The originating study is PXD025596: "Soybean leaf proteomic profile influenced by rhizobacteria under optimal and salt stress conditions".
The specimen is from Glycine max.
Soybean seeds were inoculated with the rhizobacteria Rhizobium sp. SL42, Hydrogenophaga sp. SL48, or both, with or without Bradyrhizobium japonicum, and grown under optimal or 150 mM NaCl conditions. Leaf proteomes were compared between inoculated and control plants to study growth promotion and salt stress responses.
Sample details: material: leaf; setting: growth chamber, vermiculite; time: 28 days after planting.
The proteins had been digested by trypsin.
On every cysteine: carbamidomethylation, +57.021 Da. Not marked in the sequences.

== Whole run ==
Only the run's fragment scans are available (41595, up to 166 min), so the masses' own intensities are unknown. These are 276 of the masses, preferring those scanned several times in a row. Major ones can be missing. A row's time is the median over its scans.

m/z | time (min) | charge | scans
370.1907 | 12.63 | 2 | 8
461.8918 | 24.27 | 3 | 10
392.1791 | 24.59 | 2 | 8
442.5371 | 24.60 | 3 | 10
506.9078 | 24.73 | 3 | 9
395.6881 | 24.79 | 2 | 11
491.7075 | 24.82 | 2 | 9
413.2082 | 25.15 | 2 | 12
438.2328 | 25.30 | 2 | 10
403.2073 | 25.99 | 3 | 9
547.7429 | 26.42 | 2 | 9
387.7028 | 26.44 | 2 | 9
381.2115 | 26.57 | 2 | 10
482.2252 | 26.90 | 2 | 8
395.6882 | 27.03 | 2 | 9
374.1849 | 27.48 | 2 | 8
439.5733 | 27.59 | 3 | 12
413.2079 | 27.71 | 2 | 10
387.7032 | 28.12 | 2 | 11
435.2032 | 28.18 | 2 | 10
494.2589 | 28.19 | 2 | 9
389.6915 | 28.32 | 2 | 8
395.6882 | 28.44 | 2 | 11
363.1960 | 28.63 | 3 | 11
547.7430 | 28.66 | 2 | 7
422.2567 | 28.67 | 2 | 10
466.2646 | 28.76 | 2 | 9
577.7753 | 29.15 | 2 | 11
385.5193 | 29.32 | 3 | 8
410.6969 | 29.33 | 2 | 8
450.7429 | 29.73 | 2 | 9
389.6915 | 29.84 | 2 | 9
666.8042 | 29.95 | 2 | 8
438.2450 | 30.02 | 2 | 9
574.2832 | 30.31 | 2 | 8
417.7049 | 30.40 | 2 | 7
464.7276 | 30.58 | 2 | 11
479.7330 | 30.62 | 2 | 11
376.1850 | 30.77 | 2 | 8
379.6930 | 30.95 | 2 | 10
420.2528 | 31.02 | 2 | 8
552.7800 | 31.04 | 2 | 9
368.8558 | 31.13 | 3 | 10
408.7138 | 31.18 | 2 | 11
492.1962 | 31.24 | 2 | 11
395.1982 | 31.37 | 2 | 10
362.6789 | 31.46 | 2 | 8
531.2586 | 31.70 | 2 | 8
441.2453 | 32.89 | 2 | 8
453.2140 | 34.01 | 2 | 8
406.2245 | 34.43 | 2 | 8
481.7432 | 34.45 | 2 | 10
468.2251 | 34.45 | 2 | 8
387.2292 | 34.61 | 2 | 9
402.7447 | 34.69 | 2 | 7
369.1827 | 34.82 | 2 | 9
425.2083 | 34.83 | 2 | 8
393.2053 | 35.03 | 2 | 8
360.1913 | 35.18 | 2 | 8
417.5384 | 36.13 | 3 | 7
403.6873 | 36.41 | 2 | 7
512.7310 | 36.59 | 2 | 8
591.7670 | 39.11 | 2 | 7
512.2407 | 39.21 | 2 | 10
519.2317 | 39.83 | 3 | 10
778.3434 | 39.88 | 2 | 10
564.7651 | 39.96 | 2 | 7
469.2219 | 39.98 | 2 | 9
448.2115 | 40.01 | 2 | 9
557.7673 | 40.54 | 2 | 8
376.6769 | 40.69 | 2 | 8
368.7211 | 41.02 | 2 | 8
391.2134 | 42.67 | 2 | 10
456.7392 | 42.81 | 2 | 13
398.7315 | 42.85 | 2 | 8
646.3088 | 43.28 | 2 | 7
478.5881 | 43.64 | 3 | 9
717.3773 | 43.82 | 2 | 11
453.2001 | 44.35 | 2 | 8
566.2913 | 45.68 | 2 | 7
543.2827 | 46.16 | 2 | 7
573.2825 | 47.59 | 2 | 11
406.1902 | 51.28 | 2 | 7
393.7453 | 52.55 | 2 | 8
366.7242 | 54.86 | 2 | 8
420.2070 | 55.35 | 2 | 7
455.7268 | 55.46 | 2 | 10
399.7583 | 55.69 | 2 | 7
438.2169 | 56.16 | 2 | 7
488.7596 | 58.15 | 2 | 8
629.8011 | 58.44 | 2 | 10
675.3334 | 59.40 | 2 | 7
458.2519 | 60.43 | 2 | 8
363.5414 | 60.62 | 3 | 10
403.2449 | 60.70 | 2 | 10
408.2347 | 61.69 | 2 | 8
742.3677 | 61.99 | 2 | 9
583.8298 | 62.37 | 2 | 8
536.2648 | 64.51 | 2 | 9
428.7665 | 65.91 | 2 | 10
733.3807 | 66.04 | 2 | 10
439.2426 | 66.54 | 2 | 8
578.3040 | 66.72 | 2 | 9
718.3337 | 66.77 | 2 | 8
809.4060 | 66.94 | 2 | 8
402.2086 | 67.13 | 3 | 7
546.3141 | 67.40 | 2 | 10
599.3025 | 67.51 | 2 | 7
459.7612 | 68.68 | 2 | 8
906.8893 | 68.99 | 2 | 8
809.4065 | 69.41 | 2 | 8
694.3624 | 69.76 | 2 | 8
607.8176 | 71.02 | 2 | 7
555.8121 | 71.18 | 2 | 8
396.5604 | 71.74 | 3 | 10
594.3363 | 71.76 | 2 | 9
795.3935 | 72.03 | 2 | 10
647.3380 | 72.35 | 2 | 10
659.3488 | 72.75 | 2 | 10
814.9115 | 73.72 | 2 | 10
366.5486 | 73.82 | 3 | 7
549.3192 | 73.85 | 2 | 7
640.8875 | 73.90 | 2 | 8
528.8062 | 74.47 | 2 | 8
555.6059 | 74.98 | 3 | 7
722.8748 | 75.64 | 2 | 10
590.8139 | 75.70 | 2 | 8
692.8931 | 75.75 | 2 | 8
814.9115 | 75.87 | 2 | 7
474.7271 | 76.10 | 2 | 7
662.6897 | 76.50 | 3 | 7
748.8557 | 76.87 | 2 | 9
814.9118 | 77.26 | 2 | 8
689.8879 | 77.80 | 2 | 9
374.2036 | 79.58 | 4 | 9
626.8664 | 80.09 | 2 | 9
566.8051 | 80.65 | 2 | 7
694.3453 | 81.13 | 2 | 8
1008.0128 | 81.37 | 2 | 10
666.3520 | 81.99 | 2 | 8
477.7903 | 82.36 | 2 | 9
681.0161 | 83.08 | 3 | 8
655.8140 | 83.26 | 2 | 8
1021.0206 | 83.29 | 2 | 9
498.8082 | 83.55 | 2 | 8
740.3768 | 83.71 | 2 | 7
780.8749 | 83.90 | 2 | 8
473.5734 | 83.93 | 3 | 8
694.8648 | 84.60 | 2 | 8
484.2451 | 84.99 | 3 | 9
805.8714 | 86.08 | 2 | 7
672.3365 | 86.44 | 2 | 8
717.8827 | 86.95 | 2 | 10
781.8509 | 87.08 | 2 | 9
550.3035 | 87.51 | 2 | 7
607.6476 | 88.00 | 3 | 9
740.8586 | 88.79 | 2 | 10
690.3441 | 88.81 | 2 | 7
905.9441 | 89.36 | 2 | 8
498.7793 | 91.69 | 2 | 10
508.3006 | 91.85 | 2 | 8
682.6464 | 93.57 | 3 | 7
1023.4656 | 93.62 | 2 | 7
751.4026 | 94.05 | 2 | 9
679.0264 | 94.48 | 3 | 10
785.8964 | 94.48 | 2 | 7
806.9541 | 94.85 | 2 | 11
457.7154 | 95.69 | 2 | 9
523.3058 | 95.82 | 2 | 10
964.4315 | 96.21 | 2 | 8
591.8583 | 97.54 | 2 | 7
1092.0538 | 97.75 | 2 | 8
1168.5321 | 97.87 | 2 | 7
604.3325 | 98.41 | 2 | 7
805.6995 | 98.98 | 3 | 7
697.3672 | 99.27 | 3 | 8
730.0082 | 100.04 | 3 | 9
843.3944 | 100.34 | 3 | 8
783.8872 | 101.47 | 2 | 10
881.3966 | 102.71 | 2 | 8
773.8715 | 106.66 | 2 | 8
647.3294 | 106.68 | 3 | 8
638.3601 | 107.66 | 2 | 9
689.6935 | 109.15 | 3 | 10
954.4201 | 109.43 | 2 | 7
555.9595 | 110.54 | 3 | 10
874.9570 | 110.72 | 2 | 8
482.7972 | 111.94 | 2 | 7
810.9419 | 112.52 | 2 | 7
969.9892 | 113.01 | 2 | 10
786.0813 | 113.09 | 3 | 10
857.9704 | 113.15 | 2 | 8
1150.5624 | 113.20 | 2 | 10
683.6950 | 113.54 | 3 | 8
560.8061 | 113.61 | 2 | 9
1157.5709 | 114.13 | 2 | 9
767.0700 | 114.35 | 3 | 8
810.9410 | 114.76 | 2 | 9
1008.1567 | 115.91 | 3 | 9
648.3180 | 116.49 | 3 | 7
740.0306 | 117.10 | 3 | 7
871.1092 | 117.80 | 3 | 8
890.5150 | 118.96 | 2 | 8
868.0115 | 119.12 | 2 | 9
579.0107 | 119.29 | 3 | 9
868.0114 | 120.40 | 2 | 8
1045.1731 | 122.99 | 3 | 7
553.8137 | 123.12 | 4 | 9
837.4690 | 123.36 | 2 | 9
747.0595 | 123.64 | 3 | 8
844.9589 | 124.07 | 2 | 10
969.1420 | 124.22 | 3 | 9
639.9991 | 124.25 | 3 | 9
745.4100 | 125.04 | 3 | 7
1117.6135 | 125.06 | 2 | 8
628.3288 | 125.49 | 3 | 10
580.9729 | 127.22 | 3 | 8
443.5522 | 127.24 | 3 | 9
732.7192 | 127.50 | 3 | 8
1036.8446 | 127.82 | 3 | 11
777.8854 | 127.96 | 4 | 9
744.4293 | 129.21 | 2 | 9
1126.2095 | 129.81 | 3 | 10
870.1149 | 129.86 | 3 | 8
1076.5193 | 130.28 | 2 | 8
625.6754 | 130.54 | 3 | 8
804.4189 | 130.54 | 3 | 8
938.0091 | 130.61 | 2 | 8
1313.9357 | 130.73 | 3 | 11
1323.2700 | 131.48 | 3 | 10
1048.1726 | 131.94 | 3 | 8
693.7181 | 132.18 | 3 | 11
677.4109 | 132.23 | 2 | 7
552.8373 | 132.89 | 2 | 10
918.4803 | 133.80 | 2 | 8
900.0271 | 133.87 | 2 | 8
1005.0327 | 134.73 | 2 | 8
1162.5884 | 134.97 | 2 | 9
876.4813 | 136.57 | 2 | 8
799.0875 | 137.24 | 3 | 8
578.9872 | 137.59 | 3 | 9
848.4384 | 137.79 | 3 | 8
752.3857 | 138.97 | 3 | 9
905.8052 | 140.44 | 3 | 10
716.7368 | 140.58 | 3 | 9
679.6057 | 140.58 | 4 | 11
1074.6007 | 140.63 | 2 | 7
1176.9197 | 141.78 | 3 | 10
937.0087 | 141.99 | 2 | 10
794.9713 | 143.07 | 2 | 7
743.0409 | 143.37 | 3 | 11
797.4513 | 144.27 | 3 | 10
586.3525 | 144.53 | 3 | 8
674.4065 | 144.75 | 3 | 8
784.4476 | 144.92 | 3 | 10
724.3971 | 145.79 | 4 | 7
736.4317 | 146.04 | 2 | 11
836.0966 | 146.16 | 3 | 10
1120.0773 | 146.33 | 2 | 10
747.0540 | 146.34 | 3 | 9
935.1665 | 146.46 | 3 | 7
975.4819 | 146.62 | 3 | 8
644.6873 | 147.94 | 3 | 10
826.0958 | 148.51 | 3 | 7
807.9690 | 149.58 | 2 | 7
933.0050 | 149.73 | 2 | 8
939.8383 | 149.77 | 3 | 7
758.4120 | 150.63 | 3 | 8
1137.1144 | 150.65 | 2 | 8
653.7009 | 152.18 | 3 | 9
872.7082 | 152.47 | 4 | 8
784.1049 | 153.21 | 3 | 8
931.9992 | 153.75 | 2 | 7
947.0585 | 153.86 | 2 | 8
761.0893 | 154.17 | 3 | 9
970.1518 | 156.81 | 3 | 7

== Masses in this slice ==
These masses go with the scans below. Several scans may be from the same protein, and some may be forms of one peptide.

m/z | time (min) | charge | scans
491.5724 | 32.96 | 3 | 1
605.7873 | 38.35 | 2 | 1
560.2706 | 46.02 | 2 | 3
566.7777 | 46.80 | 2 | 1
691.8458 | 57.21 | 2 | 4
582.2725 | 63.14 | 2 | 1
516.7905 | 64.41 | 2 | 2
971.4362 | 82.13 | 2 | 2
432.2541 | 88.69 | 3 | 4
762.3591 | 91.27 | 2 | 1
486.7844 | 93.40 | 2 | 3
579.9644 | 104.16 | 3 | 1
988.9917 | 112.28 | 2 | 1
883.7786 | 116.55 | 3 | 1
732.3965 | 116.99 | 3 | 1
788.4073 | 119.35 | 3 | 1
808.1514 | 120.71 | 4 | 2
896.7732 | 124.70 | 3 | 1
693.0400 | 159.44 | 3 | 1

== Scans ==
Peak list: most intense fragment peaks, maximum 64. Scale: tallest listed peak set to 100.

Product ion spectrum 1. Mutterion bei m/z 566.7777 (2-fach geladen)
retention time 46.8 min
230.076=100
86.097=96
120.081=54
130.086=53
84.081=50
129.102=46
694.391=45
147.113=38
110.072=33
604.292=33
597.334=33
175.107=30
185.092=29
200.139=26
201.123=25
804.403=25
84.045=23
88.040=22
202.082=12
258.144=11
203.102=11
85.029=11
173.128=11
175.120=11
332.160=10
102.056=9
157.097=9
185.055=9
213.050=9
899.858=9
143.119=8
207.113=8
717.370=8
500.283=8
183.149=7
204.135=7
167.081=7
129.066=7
Fragment ions: y1 = 147.113; y5 = 604.292; y6 = 717.370; y7 = 804.403; b2 = 230.076; y1-H2O = 129.102; y1-NH3 = 130.086; y2-H2O = 258.144; b2-NH3 = 213.050; a1 = 88.040; a2 = 202.082; internal SI-CO = 173.128; internal SI = 201.123; Imm-E-H2O = 84.045; Imm-K-NH3 = 84.081; Imm-L/I = 86.097; Imm-E = 102.056
Peptide: DNVSIAQEEK
Reliability: very high

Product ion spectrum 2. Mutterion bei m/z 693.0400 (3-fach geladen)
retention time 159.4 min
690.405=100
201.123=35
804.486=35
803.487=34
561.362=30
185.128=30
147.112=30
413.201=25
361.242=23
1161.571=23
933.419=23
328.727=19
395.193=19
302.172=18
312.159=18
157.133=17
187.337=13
Fragment ions: y1 = 147.112; y3 = 361.242; y5 = 561.362; y6 = 690.405; y7 = 803.487; b2 = 185.128; b9 = 933.419; a2 = 157.133; internal SL = 201.123; internal SLT = 302.172; y7 M+1 = 804.486
Peptide: LATDGFQEAIDLLESLTLK
Reliability: high

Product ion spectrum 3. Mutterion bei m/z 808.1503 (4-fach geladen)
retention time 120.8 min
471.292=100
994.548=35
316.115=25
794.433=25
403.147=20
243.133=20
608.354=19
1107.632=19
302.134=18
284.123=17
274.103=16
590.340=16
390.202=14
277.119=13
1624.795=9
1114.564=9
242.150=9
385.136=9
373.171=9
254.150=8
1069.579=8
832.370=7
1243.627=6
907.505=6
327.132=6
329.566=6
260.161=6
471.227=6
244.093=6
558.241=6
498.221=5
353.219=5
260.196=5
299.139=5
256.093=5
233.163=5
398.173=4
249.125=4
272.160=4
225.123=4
Fragment ions: y2 = 260.196; y4 = 471.292; y5 = 608.354; y6 = 794.433; y7 = 907.505; y8 = 994.548; y9 = 1107.632; y14 = 1624.795; y22²⁺ = 1243.627; b3 = 302.134; b4 = 373.171; b3-H2O = 284.123; internal EL-H2O = 225.123; internal EL = 243.133; internal EF-CO = 249.125; internal LTG-H2O = 254.150; internal SDA-H2O = 256.093; internal LTG = 272.160; internal SDA = 274.103; internal EF = 277.119; internal DAE = 316.115; internal LEF = 390.202; internal SDAE = 403.147
Peptide: VSDAELEFLTGSDKIDDESALSLWHPNLK
Reliability: high

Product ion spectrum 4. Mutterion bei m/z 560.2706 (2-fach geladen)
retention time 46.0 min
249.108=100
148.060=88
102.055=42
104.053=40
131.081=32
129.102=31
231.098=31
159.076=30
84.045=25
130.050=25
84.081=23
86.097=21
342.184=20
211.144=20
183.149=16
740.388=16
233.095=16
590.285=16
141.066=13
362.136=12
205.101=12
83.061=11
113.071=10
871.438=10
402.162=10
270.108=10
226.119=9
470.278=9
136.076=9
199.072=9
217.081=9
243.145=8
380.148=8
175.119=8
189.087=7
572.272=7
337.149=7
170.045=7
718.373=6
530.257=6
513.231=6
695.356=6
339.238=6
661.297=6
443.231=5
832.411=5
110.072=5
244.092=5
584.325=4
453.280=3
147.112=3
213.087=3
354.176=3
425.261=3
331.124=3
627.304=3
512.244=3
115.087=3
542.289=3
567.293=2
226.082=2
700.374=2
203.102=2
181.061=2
Fragment ions: y1 = 148.060; y2 = 249.108; y3 = 380.148; y5 = 590.285; y6 = 718.373; b2 = 159.076; b4 = 402.162; b5 = 530.257; b6 = 627.304; b7 = 740.388; b8 = 871.438; y1-H2O = 130.050; y2-H2O = 231.098; y3-H2O = 362.136; y5-H2O = 572.272; y6-H2O = 700.374; b2-H2O = 141.066; b3-H2O = 270.108; b5-H2O = 512.244; b5-NH3 = 513.231; a2 = 131.081; internal PI-CO = 183.149; internal SE-CO = 189.087; internal SE-H2O = 199.072; internal MT-CO = 205.101; internal PI = 211.144; internal SE = 217.081; internal EN-H2O = 226.082; internal MT = 233.095; internal NK = 243.145; internal EN = 244.092; internal SEN = 331.124; internal KPI = 339.238; internal PIM = 342.184; internal PIMT = 443.231; internal NKPI = 453.280; internal KPIM = 470.278; Imm-E-H2O = 84.045; Imm-K-NH3 = 84.081; Imm-L/I = 86.097; Imm-E = 102.055; Imm-M = 104.053
Peptide: ASENKPIMTE
Reliability: very high

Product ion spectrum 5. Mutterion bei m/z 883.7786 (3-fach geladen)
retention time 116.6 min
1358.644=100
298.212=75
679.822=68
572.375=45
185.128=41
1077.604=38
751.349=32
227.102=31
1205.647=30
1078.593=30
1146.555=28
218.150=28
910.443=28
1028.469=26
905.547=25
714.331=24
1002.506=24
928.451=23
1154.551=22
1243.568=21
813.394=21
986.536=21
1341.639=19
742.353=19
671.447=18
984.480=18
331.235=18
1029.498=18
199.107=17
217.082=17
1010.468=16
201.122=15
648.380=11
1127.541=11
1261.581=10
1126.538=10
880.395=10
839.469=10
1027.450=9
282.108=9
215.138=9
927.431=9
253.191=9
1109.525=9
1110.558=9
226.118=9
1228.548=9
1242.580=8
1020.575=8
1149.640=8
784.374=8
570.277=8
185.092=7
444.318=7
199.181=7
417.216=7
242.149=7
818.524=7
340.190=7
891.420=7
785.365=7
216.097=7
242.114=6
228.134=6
Fragment ions: y2 = 218.150; y3 = 331.235; y4 = 444.318; y6 = 572.375; y7 = 671.447; y8 = 818.524; y9 = 905.547; y10 = 1020.575; y11 = 1077.604; y13 = 1205.647; y22²⁺ = 1110.558; b7 = 714.331; b8 = 813.394; b9 = 927.431; b10 = 1028.469; b11 = 1127.541; b12 = 1242.580; b15²⁺ = 751.349; y2-NH3 = 201.122; y19-NH3²⁺ = 910.443; b3-H2O = 226.118; b10-H2O = 1010.468; b11-H2O = 1109.525; b15-H2O²⁺ = 742.353; internal VGA = 228.134; internal GAL = 242.149; internal ALL = 298.212
Peptide: GSVDAFHVNTVDTTGAGDSFVGALLAK
Reliability: very high

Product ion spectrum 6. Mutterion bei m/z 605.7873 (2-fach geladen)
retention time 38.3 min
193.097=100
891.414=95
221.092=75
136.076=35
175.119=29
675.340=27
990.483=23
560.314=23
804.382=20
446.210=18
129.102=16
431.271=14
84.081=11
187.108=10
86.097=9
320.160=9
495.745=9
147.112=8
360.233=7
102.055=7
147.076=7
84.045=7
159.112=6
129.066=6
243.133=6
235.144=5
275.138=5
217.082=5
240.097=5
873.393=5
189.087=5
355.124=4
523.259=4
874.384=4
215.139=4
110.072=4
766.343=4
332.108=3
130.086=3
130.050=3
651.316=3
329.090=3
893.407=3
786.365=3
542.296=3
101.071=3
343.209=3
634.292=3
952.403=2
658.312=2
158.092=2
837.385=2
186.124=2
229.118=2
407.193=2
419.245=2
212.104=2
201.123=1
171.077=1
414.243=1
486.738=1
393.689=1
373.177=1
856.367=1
Fragment ions: y1 = 175.119; y3 = 360.233; y4 = 431.271; y5 = 560.314; y6 = 675.340; y7 = 804.382; y8 = 891.414; y8²⁺ = 446.210; y9 = 990.483; y9²⁺ = 495.745; b2 = 221.092; b3 = 320.160; b4 = 407.193; y1-NH3 = 158.092; y3-NH3 = 343.209; y4-NH3 = 414.243; y6-NH3 = 658.312; y7-H2O = 786.365; y7-H2O²⁺ = 393.689; y8-NH3 = 874.384; y9-H2O²⁺ = 486.738; a2 = 193.097; internal AG-CO = 101.071; internal AG = 129.066; internal VS-CO = 159.112; internal GK = 186.124; internal VS = 187.108; internal SE-CO = 189.087; internal SE = 217.082; internal SED = 332.108; Imm-E-H2O = 84.045; Imm-K-NH3 = 84.081; Imm-E = 102.055; Imm-Y = 136.076
Peptide: GYVSEDEAGKR
Reliability: very high
Another precursor seems to contribute: EQDADQSNFR (2+, m/z 605.26): y4 = 523.259; y5 = 651.316; y6 = 766.343; y7 = 837.385; y8 = 952.403

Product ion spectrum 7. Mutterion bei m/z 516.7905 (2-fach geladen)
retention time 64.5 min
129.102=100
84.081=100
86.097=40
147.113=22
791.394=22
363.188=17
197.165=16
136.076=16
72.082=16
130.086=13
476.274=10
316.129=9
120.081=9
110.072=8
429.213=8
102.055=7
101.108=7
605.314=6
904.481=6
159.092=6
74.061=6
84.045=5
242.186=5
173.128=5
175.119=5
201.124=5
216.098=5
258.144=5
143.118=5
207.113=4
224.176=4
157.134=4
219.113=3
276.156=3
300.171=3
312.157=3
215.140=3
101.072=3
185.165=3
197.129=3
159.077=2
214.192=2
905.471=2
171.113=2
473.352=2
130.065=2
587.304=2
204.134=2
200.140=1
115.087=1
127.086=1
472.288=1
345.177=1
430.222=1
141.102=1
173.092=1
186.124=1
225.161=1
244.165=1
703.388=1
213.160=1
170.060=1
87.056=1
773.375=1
Fragment ions: y1 = 147.113; y2 = 276.156; y3 = 363.188; y4 = 476.274; y5 = 605.314; y6 = 791.394; y7 = 904.481; b2 = 242.186; y1-H2O = 129.102; y1-NH3 = 130.086; y2-H2O = 258.144; y3-H2O = 345.177; y5-H2O = 587.304; b2-H2O = 224.176; b2-NH3 = 225.161; a1 = 101.108; a2 = 214.192; internal IWE = 429.213; Imm-E-H2O = 84.045; Imm-K-NH3 = 84.081; Imm-L/I = 86.097; Imm-E = 102.055; Imm-W = 159.092
Peptide: KIWEISEK
Reliability: very high

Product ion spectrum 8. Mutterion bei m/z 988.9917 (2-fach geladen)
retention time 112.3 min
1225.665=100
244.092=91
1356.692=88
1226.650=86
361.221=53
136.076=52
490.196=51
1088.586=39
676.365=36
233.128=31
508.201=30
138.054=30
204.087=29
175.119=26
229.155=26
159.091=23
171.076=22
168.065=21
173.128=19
Fragment ions: y1 = 175.119; y3 = 361.221; y6 = 676.365; y10 = 1088.586; y11 = 1225.665; y12 = 1356.692; b2 = 244.092; b4 = 508.201; b4-H2O = 490.196; Imm-Y = 136.076
Peptide: ENYTIMHLDLASLDSVR
Reliability: very high

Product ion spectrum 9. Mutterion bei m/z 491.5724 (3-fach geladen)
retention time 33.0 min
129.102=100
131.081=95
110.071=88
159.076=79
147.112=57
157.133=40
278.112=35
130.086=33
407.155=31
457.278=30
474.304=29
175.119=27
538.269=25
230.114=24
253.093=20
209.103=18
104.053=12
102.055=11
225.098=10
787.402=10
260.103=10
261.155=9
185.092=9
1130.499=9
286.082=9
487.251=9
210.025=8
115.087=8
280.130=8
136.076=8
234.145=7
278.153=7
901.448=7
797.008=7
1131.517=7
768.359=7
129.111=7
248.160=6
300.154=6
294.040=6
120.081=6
Fragment ions: y1 = 147.112; y2 = 261.155; y2²⁺ = 131.081; y4 = 487.251; y7 = 787.402; y8 = 901.448; b2 = 159.076; b3 = 230.114; y1-H2O = 129.102; y1-NH3 = 130.086; internal AID = 300.154; Imm-E = 102.055
Peptide: SAAIDNNSGRPENK
Reliability: very high

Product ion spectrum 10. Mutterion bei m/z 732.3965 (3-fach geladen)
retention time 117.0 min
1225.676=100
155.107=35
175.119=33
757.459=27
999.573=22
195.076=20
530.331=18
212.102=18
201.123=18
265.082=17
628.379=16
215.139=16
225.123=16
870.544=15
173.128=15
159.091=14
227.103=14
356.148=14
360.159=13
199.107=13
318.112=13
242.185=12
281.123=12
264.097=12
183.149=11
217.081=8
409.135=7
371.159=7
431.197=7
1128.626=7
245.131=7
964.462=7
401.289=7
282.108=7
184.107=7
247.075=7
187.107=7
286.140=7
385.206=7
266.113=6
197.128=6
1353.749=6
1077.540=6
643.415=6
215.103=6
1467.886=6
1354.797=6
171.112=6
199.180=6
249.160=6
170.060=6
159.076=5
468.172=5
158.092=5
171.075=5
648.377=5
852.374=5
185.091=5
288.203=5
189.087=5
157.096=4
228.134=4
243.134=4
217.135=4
Fragment ions: y1 = 175.119; y2 = 288.203; y3 = 401.289; y4 = 530.331; y5 = 643.415; y6 = 757.459; y7 = 870.544; y8 = 999.573; y9 = 1128.626; y10 = 1225.676; b2 = 212.102; y1-NH3 = 158.092; b2-NH3 = 195.076; b3-H2O = 281.123; b3-NH3 = 282.108; b5-NH3 = 468.172; a2 = 184.107; internal PS-CO = 157.096; internal SA = 159.076; internal PS = 185.091; internal PE-CO = 199.107; internal EL-CO = 215.139; internal ML-CO = 217.135; internal EL-H2O = 225.123; internal PE = 227.103; internal LN = 228.134; internal LK = 242.185; internal EL = 243.134; internal ML = 245.131; internal DM = 247.075; internal ADM = 318.112; internal PEE = 356.148; internal DML = 360.159; internal PSAD = 371.159; internal ADML = 431.197
Peptide: NPSADMLLKPEELNLELIR
Reliability: very high

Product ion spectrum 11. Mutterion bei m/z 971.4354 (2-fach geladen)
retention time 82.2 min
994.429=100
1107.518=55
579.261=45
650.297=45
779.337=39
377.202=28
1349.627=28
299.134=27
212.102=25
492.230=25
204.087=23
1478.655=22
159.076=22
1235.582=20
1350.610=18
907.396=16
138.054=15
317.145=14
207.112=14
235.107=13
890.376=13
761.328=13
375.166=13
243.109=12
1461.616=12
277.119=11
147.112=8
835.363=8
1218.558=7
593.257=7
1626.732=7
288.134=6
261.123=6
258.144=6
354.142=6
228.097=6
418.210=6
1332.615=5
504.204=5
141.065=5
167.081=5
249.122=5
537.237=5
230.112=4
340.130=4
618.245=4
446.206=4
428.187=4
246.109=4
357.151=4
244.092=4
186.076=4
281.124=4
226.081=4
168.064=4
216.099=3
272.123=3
Fragment ions: y1 = 147.112; y3 = 377.202; y4 = 492.230; y5 = 579.261; y6 = 650.297; y7 = 779.337; y8 = 907.396; y9 = 994.429; y10 = 1107.518; y11 = 1235.582; y12 = 1349.627; y13 = 1478.655; b2 = 159.076; b3 = 230.112; b4 = 317.145; b6 = 593.257; b8 = 835.363; y2-H2O = 258.144; y7-H2O = 761.328; y8-NH3 = 890.376; y11-NH3 = 1218.558; y13-NH3 = 1461.616; b2-H2O = 141.065; b3-H2O = 212.102; b4-H2O = 299.134; b5-H2O = 446.206; internal SF-CO = 207.112; internal SQ = 216.099; internal EN-H2O = 226.081; internal SAS-H2O = 228.097; internal SF = 235.107; internal NQ = 243.109; internal EN = 244.092; internal SAS = 246.109; internal FE-CO = 249.122; internal FE = 277.119
Peptide: ASASFENQLSQEASDTEK
Reliability: very high

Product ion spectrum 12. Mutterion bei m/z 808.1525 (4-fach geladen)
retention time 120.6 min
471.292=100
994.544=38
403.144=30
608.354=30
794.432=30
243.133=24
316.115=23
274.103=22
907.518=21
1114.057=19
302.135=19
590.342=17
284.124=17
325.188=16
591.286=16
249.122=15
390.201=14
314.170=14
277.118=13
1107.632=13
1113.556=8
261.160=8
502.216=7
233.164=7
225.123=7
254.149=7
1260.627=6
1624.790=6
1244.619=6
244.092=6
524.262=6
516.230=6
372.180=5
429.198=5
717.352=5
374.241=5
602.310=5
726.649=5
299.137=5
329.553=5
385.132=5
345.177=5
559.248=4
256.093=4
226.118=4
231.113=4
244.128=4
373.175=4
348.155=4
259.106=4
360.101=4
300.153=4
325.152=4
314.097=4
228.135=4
Same precursor as scan 3 and at about the same time. Shared peaks include that scan's b4, y4, y5, y6, y7, y8, y9 and y14.
Fragment ions: y3 = 374.241; y4 = 471.292; y5 = 608.354; y6 = 794.432; y7 = 907.518; y8 = 994.544; y9 = 1107.632; y14 = 1624.790; y20²⁺ = 1113.556; b3 = 302.135; b4 = 373.175; b5 = 502.216; b3-H2O = 284.124; a4 = 345.177; internal EL-H2O = 225.123; internal NL = 228.135; internal FL-CO = 233.164; internal EL = 243.133; internal DK = 244.128; internal EF-CO = 249.122; internal SDA-H2O = 256.093; internal EF-H2O = 259.106; internal FL = 261.160; internal SDA = 274.103; internal EF = 277.118; internal AEL = 314.170; internal DAE = 316.115; internal PNL = 325.188; internal ELE = 372.180; internal LEF = 390.201; internal SDAE = 403.144; internal DAEL = 429.198; internal SLWH = 524.262; y20²⁺ M+1 = 1114.057
Peptide: VSDAELEFLTGSDKIDDESALSLWHPNLK
Reliability: high

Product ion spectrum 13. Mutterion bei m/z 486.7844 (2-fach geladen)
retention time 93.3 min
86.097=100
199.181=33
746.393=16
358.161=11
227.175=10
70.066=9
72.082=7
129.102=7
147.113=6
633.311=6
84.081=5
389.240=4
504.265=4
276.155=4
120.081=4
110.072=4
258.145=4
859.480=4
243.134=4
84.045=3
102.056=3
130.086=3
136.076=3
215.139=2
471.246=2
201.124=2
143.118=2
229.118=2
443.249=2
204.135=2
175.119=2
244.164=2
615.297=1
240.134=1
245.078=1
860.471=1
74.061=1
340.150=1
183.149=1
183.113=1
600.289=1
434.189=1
Fragment ions: y1 = 147.113; y2 = 276.155; y3 = 389.240; y4 = 504.265; y5 = 633.311; y6 = 746.393; y7 = 859.480; b2 = 227.175; y1-H2O = 129.102; y1-NH3 = 130.086; y2-H2O = 258.145; y5-H2O = 615.297; a2 = 199.181; internal DL-CO = 201.124; internal LE-CO = 215.139; internal DL = 229.118; internal LE = 243.134; internal ED = 245.078; internal LED-H2O = 340.150; internal LED = 358.161; internal LLED = 471.246; Imm-E-H2O = 84.045; Imm-K-NH3 = 84.081; Imm-L/I = 86.097; Imm-E = 102.056
Peptide: LLLEDLEK
Reliability: very high

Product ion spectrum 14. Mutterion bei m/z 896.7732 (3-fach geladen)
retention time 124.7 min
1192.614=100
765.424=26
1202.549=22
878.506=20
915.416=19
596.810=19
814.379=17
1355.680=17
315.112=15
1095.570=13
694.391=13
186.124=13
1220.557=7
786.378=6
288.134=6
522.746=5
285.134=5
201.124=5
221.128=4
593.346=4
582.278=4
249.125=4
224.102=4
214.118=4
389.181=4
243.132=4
Fragment ions: y5 = 593.346; y6 = 694.391; y7 = 765.424; y8 = 878.506; y10 = 1095.570; y11 = 1192.614; y11²⁺ = 596.810; y12 = 1355.680; b2 = 285.134; b7 = 814.379; b8 = 915.416; b11 = 1220.557; b9-H2O²⁺ = 522.746; b11-H2O = 1202.549; a7 = 786.378; internal SL = 201.124; internal TF-CO = 221.128; internal TF = 249.125; internal PGC = 315.112
Peptide: FHEETGITFASLYPGCIATTGLFR
Reliability: high

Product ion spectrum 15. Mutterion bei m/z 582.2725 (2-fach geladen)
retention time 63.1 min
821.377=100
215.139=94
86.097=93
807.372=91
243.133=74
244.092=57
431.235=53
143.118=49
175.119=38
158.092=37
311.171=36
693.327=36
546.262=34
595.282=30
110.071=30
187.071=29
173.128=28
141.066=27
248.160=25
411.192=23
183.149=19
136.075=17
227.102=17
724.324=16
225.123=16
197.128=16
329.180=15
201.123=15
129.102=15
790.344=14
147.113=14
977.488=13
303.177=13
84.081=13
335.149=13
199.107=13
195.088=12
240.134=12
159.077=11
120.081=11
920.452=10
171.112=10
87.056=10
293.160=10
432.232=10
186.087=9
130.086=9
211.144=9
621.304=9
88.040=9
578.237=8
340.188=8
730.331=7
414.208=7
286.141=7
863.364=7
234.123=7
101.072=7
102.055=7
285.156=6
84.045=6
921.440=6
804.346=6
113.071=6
Fragment ions: y1 = 175.119; y3 = 303.177; y4 = 431.235; y5 = 546.262; y6 = 693.327; y7 = 807.372; y8 = 920.452; b2 = 187.071; b3 = 244.092; y1-NH3 = 158.092; y4-NH3 = 414.208; y7-NH3 = 790.344; a2 = 159.077; internal GIN = 285.156; internal DGI = 286.141; Imm-Q-NH3 = 84.045; Imm-L/I = 86.097; Imm-N = 87.056; Imm-D = 88.040; Imm-Q = 101.072; Imm-F = 120.081
Peptide: ADGINFDQGAR
Reliability: high

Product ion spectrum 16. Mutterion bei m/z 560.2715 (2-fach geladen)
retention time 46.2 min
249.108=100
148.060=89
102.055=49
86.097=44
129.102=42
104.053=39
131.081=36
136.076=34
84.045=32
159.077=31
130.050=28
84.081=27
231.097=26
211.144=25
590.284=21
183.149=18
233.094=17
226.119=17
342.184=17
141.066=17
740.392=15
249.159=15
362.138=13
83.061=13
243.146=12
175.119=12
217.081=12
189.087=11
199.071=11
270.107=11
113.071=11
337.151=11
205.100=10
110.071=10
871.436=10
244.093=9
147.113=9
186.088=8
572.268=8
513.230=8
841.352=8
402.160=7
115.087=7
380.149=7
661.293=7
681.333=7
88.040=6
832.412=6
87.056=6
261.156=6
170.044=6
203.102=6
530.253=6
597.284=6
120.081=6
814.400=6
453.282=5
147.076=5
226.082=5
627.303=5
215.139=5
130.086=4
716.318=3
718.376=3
The same precursor as scan 4 and at about the same time. Recurring here: scan 4's b6, b7, b8, y1, y2, y3, y5 and y6.
Fragment ions: y1 = 148.060; y2 = 249.108; y3 = 380.149; y5 = 590.284; y6 = 718.376; y7 = 832.412; b2 = 159.077; b4 = 402.160; b5 = 530.253; b6 = 627.303; b7 = 740.392; b8 = 871.436; y1-H2O = 130.050; y2-H2O = 231.097; y3-H2O = 362.138; y5-H2O = 572.268; y7-H2O = 814.400; b2-H2O = 141.066; b3-H2O = 270.107; b5-NH3 = 513.230; a2 = 131.081; internal PI-CO = 183.149; internal SE-CO = 189.087; internal SE-H2O = 199.071; internal MT-CO = 205.100; internal PI = 211.144; internal SE = 217.081; internal EN-H2O = 226.082; internal MT = 233.094; internal NK = 243.146; internal EN = 244.093; internal PIM = 342.184; internal NKPI = 453.282; Imm-E-H2O = 84.045; Imm-K-NH3 = 84.081; Imm-L/I = 86.097; Imm-N = 87.056; Imm-E = 102.055; Imm-M = 104.053
Peptide: ASENKPIMTE
Reliability: very high

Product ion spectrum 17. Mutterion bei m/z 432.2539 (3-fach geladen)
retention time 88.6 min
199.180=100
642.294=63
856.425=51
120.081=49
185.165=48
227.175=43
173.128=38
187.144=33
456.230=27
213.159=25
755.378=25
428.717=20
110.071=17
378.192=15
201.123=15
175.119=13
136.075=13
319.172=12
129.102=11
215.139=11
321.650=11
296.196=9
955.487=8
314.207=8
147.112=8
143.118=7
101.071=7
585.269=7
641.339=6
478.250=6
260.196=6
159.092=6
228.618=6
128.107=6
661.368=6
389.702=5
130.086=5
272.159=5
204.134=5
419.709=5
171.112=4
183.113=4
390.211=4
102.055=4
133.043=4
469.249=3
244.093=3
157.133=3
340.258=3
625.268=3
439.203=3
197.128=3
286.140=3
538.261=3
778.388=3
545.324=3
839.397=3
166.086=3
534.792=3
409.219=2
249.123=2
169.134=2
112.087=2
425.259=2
Fragment ions: y1 = 175.119; y3 = 319.172; y4 = 456.230; y4²⁺ = 228.618; y5 = 585.269; y6 = 642.294; y6²⁺ = 321.650; y7 = 755.378; y7²⁺ = 378.192; y8 = 856.425; y8²⁺ = 428.717; y9 = 955.487; y9²⁺ = 478.250; y10²⁺ = 534.792; b2 = 227.175; b3 = 340.258; y4-NH3 = 439.203; y6-NH3 = 625.268; y8-NH3 = 839.397; y8-H2O²⁺ = 419.709; y9-H2O²⁺ = 469.249; a2 = 199.180; internal LG-CO = 143.118; internal LG = 171.112; internal VT-CO = 173.128; internal VT-H2O = 183.113; internal LV-CO = 185.165; internal TL-CO = 187.144; internal TL-H2O = 197.128; internal VT = 201.123; internal LV = 213.159; internal TL = 215.139; internal TLG = 272.159; internal LVT-H2O = 296.196; internal LVT = 314.207; Imm-E = 102.055; Imm-H = 110.071; Imm-R-NH3 = 112.087
Peptide: LLLVTLGEHGSR
Reliability: very high

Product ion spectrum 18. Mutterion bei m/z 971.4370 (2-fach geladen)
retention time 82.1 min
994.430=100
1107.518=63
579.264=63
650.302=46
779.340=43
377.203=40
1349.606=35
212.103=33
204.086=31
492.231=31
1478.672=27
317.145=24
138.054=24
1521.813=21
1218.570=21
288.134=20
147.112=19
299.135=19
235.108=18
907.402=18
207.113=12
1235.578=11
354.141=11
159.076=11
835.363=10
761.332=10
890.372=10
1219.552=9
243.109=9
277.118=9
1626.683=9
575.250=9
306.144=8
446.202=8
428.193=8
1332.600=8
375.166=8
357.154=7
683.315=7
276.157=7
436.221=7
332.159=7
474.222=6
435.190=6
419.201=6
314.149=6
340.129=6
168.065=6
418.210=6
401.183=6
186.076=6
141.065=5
Same precursor as scan 11 and at about the same time. Recurring here: scan 11's y6, y7, y8, y9, y10, y11, y12 and y13.
Fragment ions: y1 = 147.112; y2 = 276.157; y3 = 377.203; y4 = 492.231; y5 = 579.264; y6 = 650.302; y7 = 779.340; y8 = 907.402; y9 = 994.430; y10 = 1107.518; y11 = 1235.578; y12 = 1349.606; y13 = 1478.672; b2 = 159.076; b4 = 317.145; b8 = 835.363; y4-H2O = 474.222; y7-H2O = 761.332; y8-NH3 = 890.372; y11-NH3 = 1218.570; y12-NH3 = 1332.600; b2-H2O = 141.065; b3-H2O = 212.103; b4-H2O = 299.135; b5-H2O = 446.202; b6-H2O = 575.250; internal SF-CO = 207.113; internal SF = 235.108; internal NQ = 243.109; internal FE = 277.118; internal ASF-H2O = 288.134; internal ASF = 306.144; internal ASFE = 435.190
Peptide: ASASFENQLSQEASDTEK
Reliability: very high

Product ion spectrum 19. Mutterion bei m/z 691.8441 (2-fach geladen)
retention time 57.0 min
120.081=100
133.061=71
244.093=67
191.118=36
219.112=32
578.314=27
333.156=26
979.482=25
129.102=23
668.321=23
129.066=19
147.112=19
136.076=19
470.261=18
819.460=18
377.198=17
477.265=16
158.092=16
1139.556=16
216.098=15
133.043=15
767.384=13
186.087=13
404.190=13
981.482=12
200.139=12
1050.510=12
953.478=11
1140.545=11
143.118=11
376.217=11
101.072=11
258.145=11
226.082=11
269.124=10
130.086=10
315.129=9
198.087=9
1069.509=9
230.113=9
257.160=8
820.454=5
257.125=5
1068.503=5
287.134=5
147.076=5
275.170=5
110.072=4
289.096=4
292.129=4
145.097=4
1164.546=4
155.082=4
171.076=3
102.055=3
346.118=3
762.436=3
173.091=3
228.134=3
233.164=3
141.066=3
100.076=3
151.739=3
Fragment ions: y1 = 147.112; y2 = 275.170; y3 = 376.217; y4 = 477.265; y5 = 578.314; y7 = 762.436; y8 = 819.460; y9 = 979.482; y10 = 1050.510; y11 = 1164.546; b2 = 219.112; b3 = 333.156; b4 = 404.190; y1-H2O = 129.102; y1-NH3 = 130.086; y2-H2O = 257.160; y2-NH3 = 258.145; a2 = 191.118; internal ANA = 257.125; internal ACG = 289.096; internal NAC = 346.118; Imm-Q = 101.072; Imm-F = 120.081; Imm-C(cam) = 133.043
Peptide: FANACGAITTTQK
Reliability: high

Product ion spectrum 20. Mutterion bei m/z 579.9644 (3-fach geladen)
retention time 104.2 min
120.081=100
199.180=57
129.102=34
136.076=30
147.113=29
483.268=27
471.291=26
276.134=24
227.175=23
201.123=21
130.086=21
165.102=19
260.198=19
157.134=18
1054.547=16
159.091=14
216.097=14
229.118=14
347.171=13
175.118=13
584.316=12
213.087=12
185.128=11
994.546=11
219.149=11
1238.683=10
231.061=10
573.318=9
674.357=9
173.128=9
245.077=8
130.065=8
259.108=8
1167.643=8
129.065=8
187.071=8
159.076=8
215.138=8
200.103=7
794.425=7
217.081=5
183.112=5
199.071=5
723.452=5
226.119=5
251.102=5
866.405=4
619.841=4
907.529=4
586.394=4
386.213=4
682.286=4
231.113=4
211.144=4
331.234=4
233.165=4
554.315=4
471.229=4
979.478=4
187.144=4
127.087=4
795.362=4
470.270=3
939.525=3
Relative to scan 3, this peptide measures about 1491.70 Da lighter. Recurring here: scan 3's y2, y4, y6 and y8.
Fragment ions: y1 = 147.113; y2 = 260.198; y4 = 471.291; y6 = 794.425; y7 = 907.529; y8 = 994.546; y9²⁺ = 554.315; b2 = 229.118; y1-H2O = 129.102; y1-NH3 = 130.086; a2 = 201.123; Imm-W = 159.091
Peptide: IDDESALSLWHPNLK
Reliability: very high
Another precursor seems to contribute: LIFQAIDTDHGGVIIK (3+, m/z 580.66): b2 = 227.175; y6 = 586.394; y7 = 723.452; y9 = 939.525; y10 = 1054.547; y11 = 1167.643

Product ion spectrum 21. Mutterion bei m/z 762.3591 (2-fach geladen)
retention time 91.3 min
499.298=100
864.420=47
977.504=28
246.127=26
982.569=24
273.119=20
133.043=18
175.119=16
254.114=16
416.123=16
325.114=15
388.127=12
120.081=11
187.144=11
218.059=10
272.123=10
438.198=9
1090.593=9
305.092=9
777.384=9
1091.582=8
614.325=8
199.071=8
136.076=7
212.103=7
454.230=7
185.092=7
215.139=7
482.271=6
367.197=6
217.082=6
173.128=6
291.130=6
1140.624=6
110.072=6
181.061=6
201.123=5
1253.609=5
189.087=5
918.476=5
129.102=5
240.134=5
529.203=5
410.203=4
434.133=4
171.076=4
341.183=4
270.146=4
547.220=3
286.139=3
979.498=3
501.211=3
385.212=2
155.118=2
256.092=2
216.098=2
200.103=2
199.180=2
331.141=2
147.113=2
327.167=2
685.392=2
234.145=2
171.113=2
Fragment ions: y1 = 175.119; y4 = 499.298; y5 = 614.325; y6 = 777.384; y7 = 864.420; y8 = 977.504; y9 = 1090.593; b2 = 217.082; b4 = 434.133; b5 = 547.220; y4-NH3 = 482.271; b2-H2O = 199.071; b3-H2O = 256.092; b4-H2O = 416.123; b5-H2O = 529.203; a2 = 189.087; internal LS-CO = 173.128; internal LS = 201.123; internal PN = 212.103; internal GC = 218.059; internal SGC = 305.092; internal GCL = 331.141; Imm-C(cam) = 133.043; Imm-Y = 136.076
Peptide: ESGCLLSYDPNLR
Reliability: high
Also possible: ESGCILSYDPNLR [very low]

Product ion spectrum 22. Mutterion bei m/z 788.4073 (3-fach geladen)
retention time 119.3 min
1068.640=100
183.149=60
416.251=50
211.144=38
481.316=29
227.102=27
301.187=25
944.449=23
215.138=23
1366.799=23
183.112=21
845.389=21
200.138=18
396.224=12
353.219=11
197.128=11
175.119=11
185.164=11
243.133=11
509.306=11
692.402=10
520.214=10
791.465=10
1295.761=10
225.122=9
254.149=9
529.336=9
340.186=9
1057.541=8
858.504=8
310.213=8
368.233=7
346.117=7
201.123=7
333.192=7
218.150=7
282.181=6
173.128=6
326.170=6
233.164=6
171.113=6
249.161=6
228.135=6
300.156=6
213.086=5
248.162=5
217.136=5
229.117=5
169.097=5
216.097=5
Fragment ions: y2 = 218.150; y4 = 416.251; y5 = 529.336; y6 = 692.402; y7 = 791.465; b4 = 520.214; b7 = 845.389; b8 = 944.449; b9 = 1057.541; y2-H2O = 200.138; y2-NH3 = 201.123; y3-H2O = 301.187; internal PLD = 326.170; internal CNA = 346.117
Peptide: RSEM(ox)PLDVLVCNAAVYLPTAK
Reliability: high

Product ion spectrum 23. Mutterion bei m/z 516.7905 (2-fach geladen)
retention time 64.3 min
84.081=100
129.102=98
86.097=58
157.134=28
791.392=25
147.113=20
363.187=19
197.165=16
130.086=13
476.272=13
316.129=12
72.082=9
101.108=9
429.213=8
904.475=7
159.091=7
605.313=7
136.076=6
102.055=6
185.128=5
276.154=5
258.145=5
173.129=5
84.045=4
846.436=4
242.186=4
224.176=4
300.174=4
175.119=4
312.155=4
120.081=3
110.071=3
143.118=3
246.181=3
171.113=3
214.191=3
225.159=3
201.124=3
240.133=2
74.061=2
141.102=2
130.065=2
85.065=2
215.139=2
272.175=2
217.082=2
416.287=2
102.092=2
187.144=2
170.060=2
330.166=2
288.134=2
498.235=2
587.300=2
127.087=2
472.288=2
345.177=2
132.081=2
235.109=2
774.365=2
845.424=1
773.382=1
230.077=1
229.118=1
Same precursor as scan 7 and at about the same time. Recurring here: scan 7's b2, y1, y2, y3, y4, y5, y6 and y7.
Fragment ions: y1 = 147.113; y2 = 276.154; y3 = 363.187; y4 = 476.272; y5 = 605.313; y6 = 791.392; y7 = 904.475; b2 = 242.186; y1-H2O = 129.102; y1-NH3 = 130.086; y2-H2O = 258.145; y3-H2O = 345.177; y5-H2O = 587.300; y6-H2O = 773.382; y6-NH3 = 774.365; b2-H2O = 224.176; b2-NH3 = 225.159; a1 = 101.108; a2 = 214.191; internal EIS-H2O = 312.155; internal EIS = 330.166; internal IWE = 429.213; Imm-E-H2O = 84.045; Imm-K-NH3 = 84.081; Imm-L/I = 86.097; Imm-E = 102.055; Imm-W = 159.091
Peptide: KIWEISEK
Reliability: very high

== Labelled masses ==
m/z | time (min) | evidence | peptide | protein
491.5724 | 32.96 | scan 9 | SAAIDNNSGRPENK | Uncharacterized protein (A0A0R0FMH4)
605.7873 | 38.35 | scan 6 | GYVSEDEAGKR | NADPH-protochlorophyllide oxidoreductase (A0A0R4J4S6)
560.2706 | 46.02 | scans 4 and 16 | ASENKPIMTE | Wound-induced basic protein (I1KZ37)
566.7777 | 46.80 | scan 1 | DNVSIAQEEK | Uncharacterized protein (A0A0R0FMH4)
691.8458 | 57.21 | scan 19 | FANACGAITTTQK | fructokinase (I1M561)
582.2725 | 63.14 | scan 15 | ADGINFDQGAR | fructokinase (I1M561)
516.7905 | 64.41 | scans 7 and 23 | KIWEISEK | NADPH-protochlorophyllide oxidoreductase (A0A0R4J4S6)
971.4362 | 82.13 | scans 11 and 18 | ASASFENQLSQEASDTEK | NADPH-protochlorophyllide oxidoreductase (A0A0R4J4S6)
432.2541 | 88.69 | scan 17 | LLLVTLGEHGSR | fructokinase (I1M561)
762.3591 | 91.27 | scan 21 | ESGCLLSYDPNLR | fructokinase (I1M561)
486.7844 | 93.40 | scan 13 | LLLEDLEK | NADPH-protochlorophyllide oxidoreductase (A0A0R4J4S6)
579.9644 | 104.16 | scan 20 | IDDESALSLWHPNLK | fructokinase (I1M561)
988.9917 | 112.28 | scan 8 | ENYTIMHLDLASLDSVR | NADPH-protochlorophyllide oxidoreductase (A0A0R4J4S6)
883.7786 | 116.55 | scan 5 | GSVDAFHVNTVDTTGAGDSFVGALLAK | fructokinase (I1M561)
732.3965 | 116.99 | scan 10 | NPSADMLLKPEELNLELIR | fructokinase (I1M561)
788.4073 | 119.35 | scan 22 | RSEM(ox)PLDVLVCNAAVYLPTAK | NADPH-protochlorophyllide oxidoreductase (A0A0R4J4S6)
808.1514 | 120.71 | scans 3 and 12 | VSDAELEFLTGSDKIDDESALSLWHPNLK | fructokinase (I1M561)
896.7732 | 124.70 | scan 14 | FHEETGITFASLYPGCIATTGLFR | NADPH-protochlorophyllide oxidoreductase (A0A0R4J4S6)
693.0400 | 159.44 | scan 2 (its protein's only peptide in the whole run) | LATDGFQEAIDLLESLTLK | RING-type domain-containing protein (I1KFL7) (rests on one peptide)

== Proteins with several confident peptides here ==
- Scans 1 and 9: 2 peptides of Uncharacterized protein (LOC100799113, A0A0R0FMH4). These scans cover residues 240-249 and 4054-4067 of its 4392 residues.
- Scans 3, 5, 10, 12, 15, 17, 19, 20 and 21: 8 peptides of fructokinase (LOC100814192, I1M561). These scans cover residues 88-98, 119-137, 167-179, 205-245, 253-279 and 299-311 of its 331 residues.
- Scans 6, 7, 8, 11, 13, 14, 18, 22 and 23: 7 peptides of NADPH-protochlorophyllide oxidoreductase (LOC100785637, A0A0R4J4S6). These scans cover residues 136-152, 160-180, 206-213, 292-315, 335-345, 367-384 and 387-394 of its 399 residues.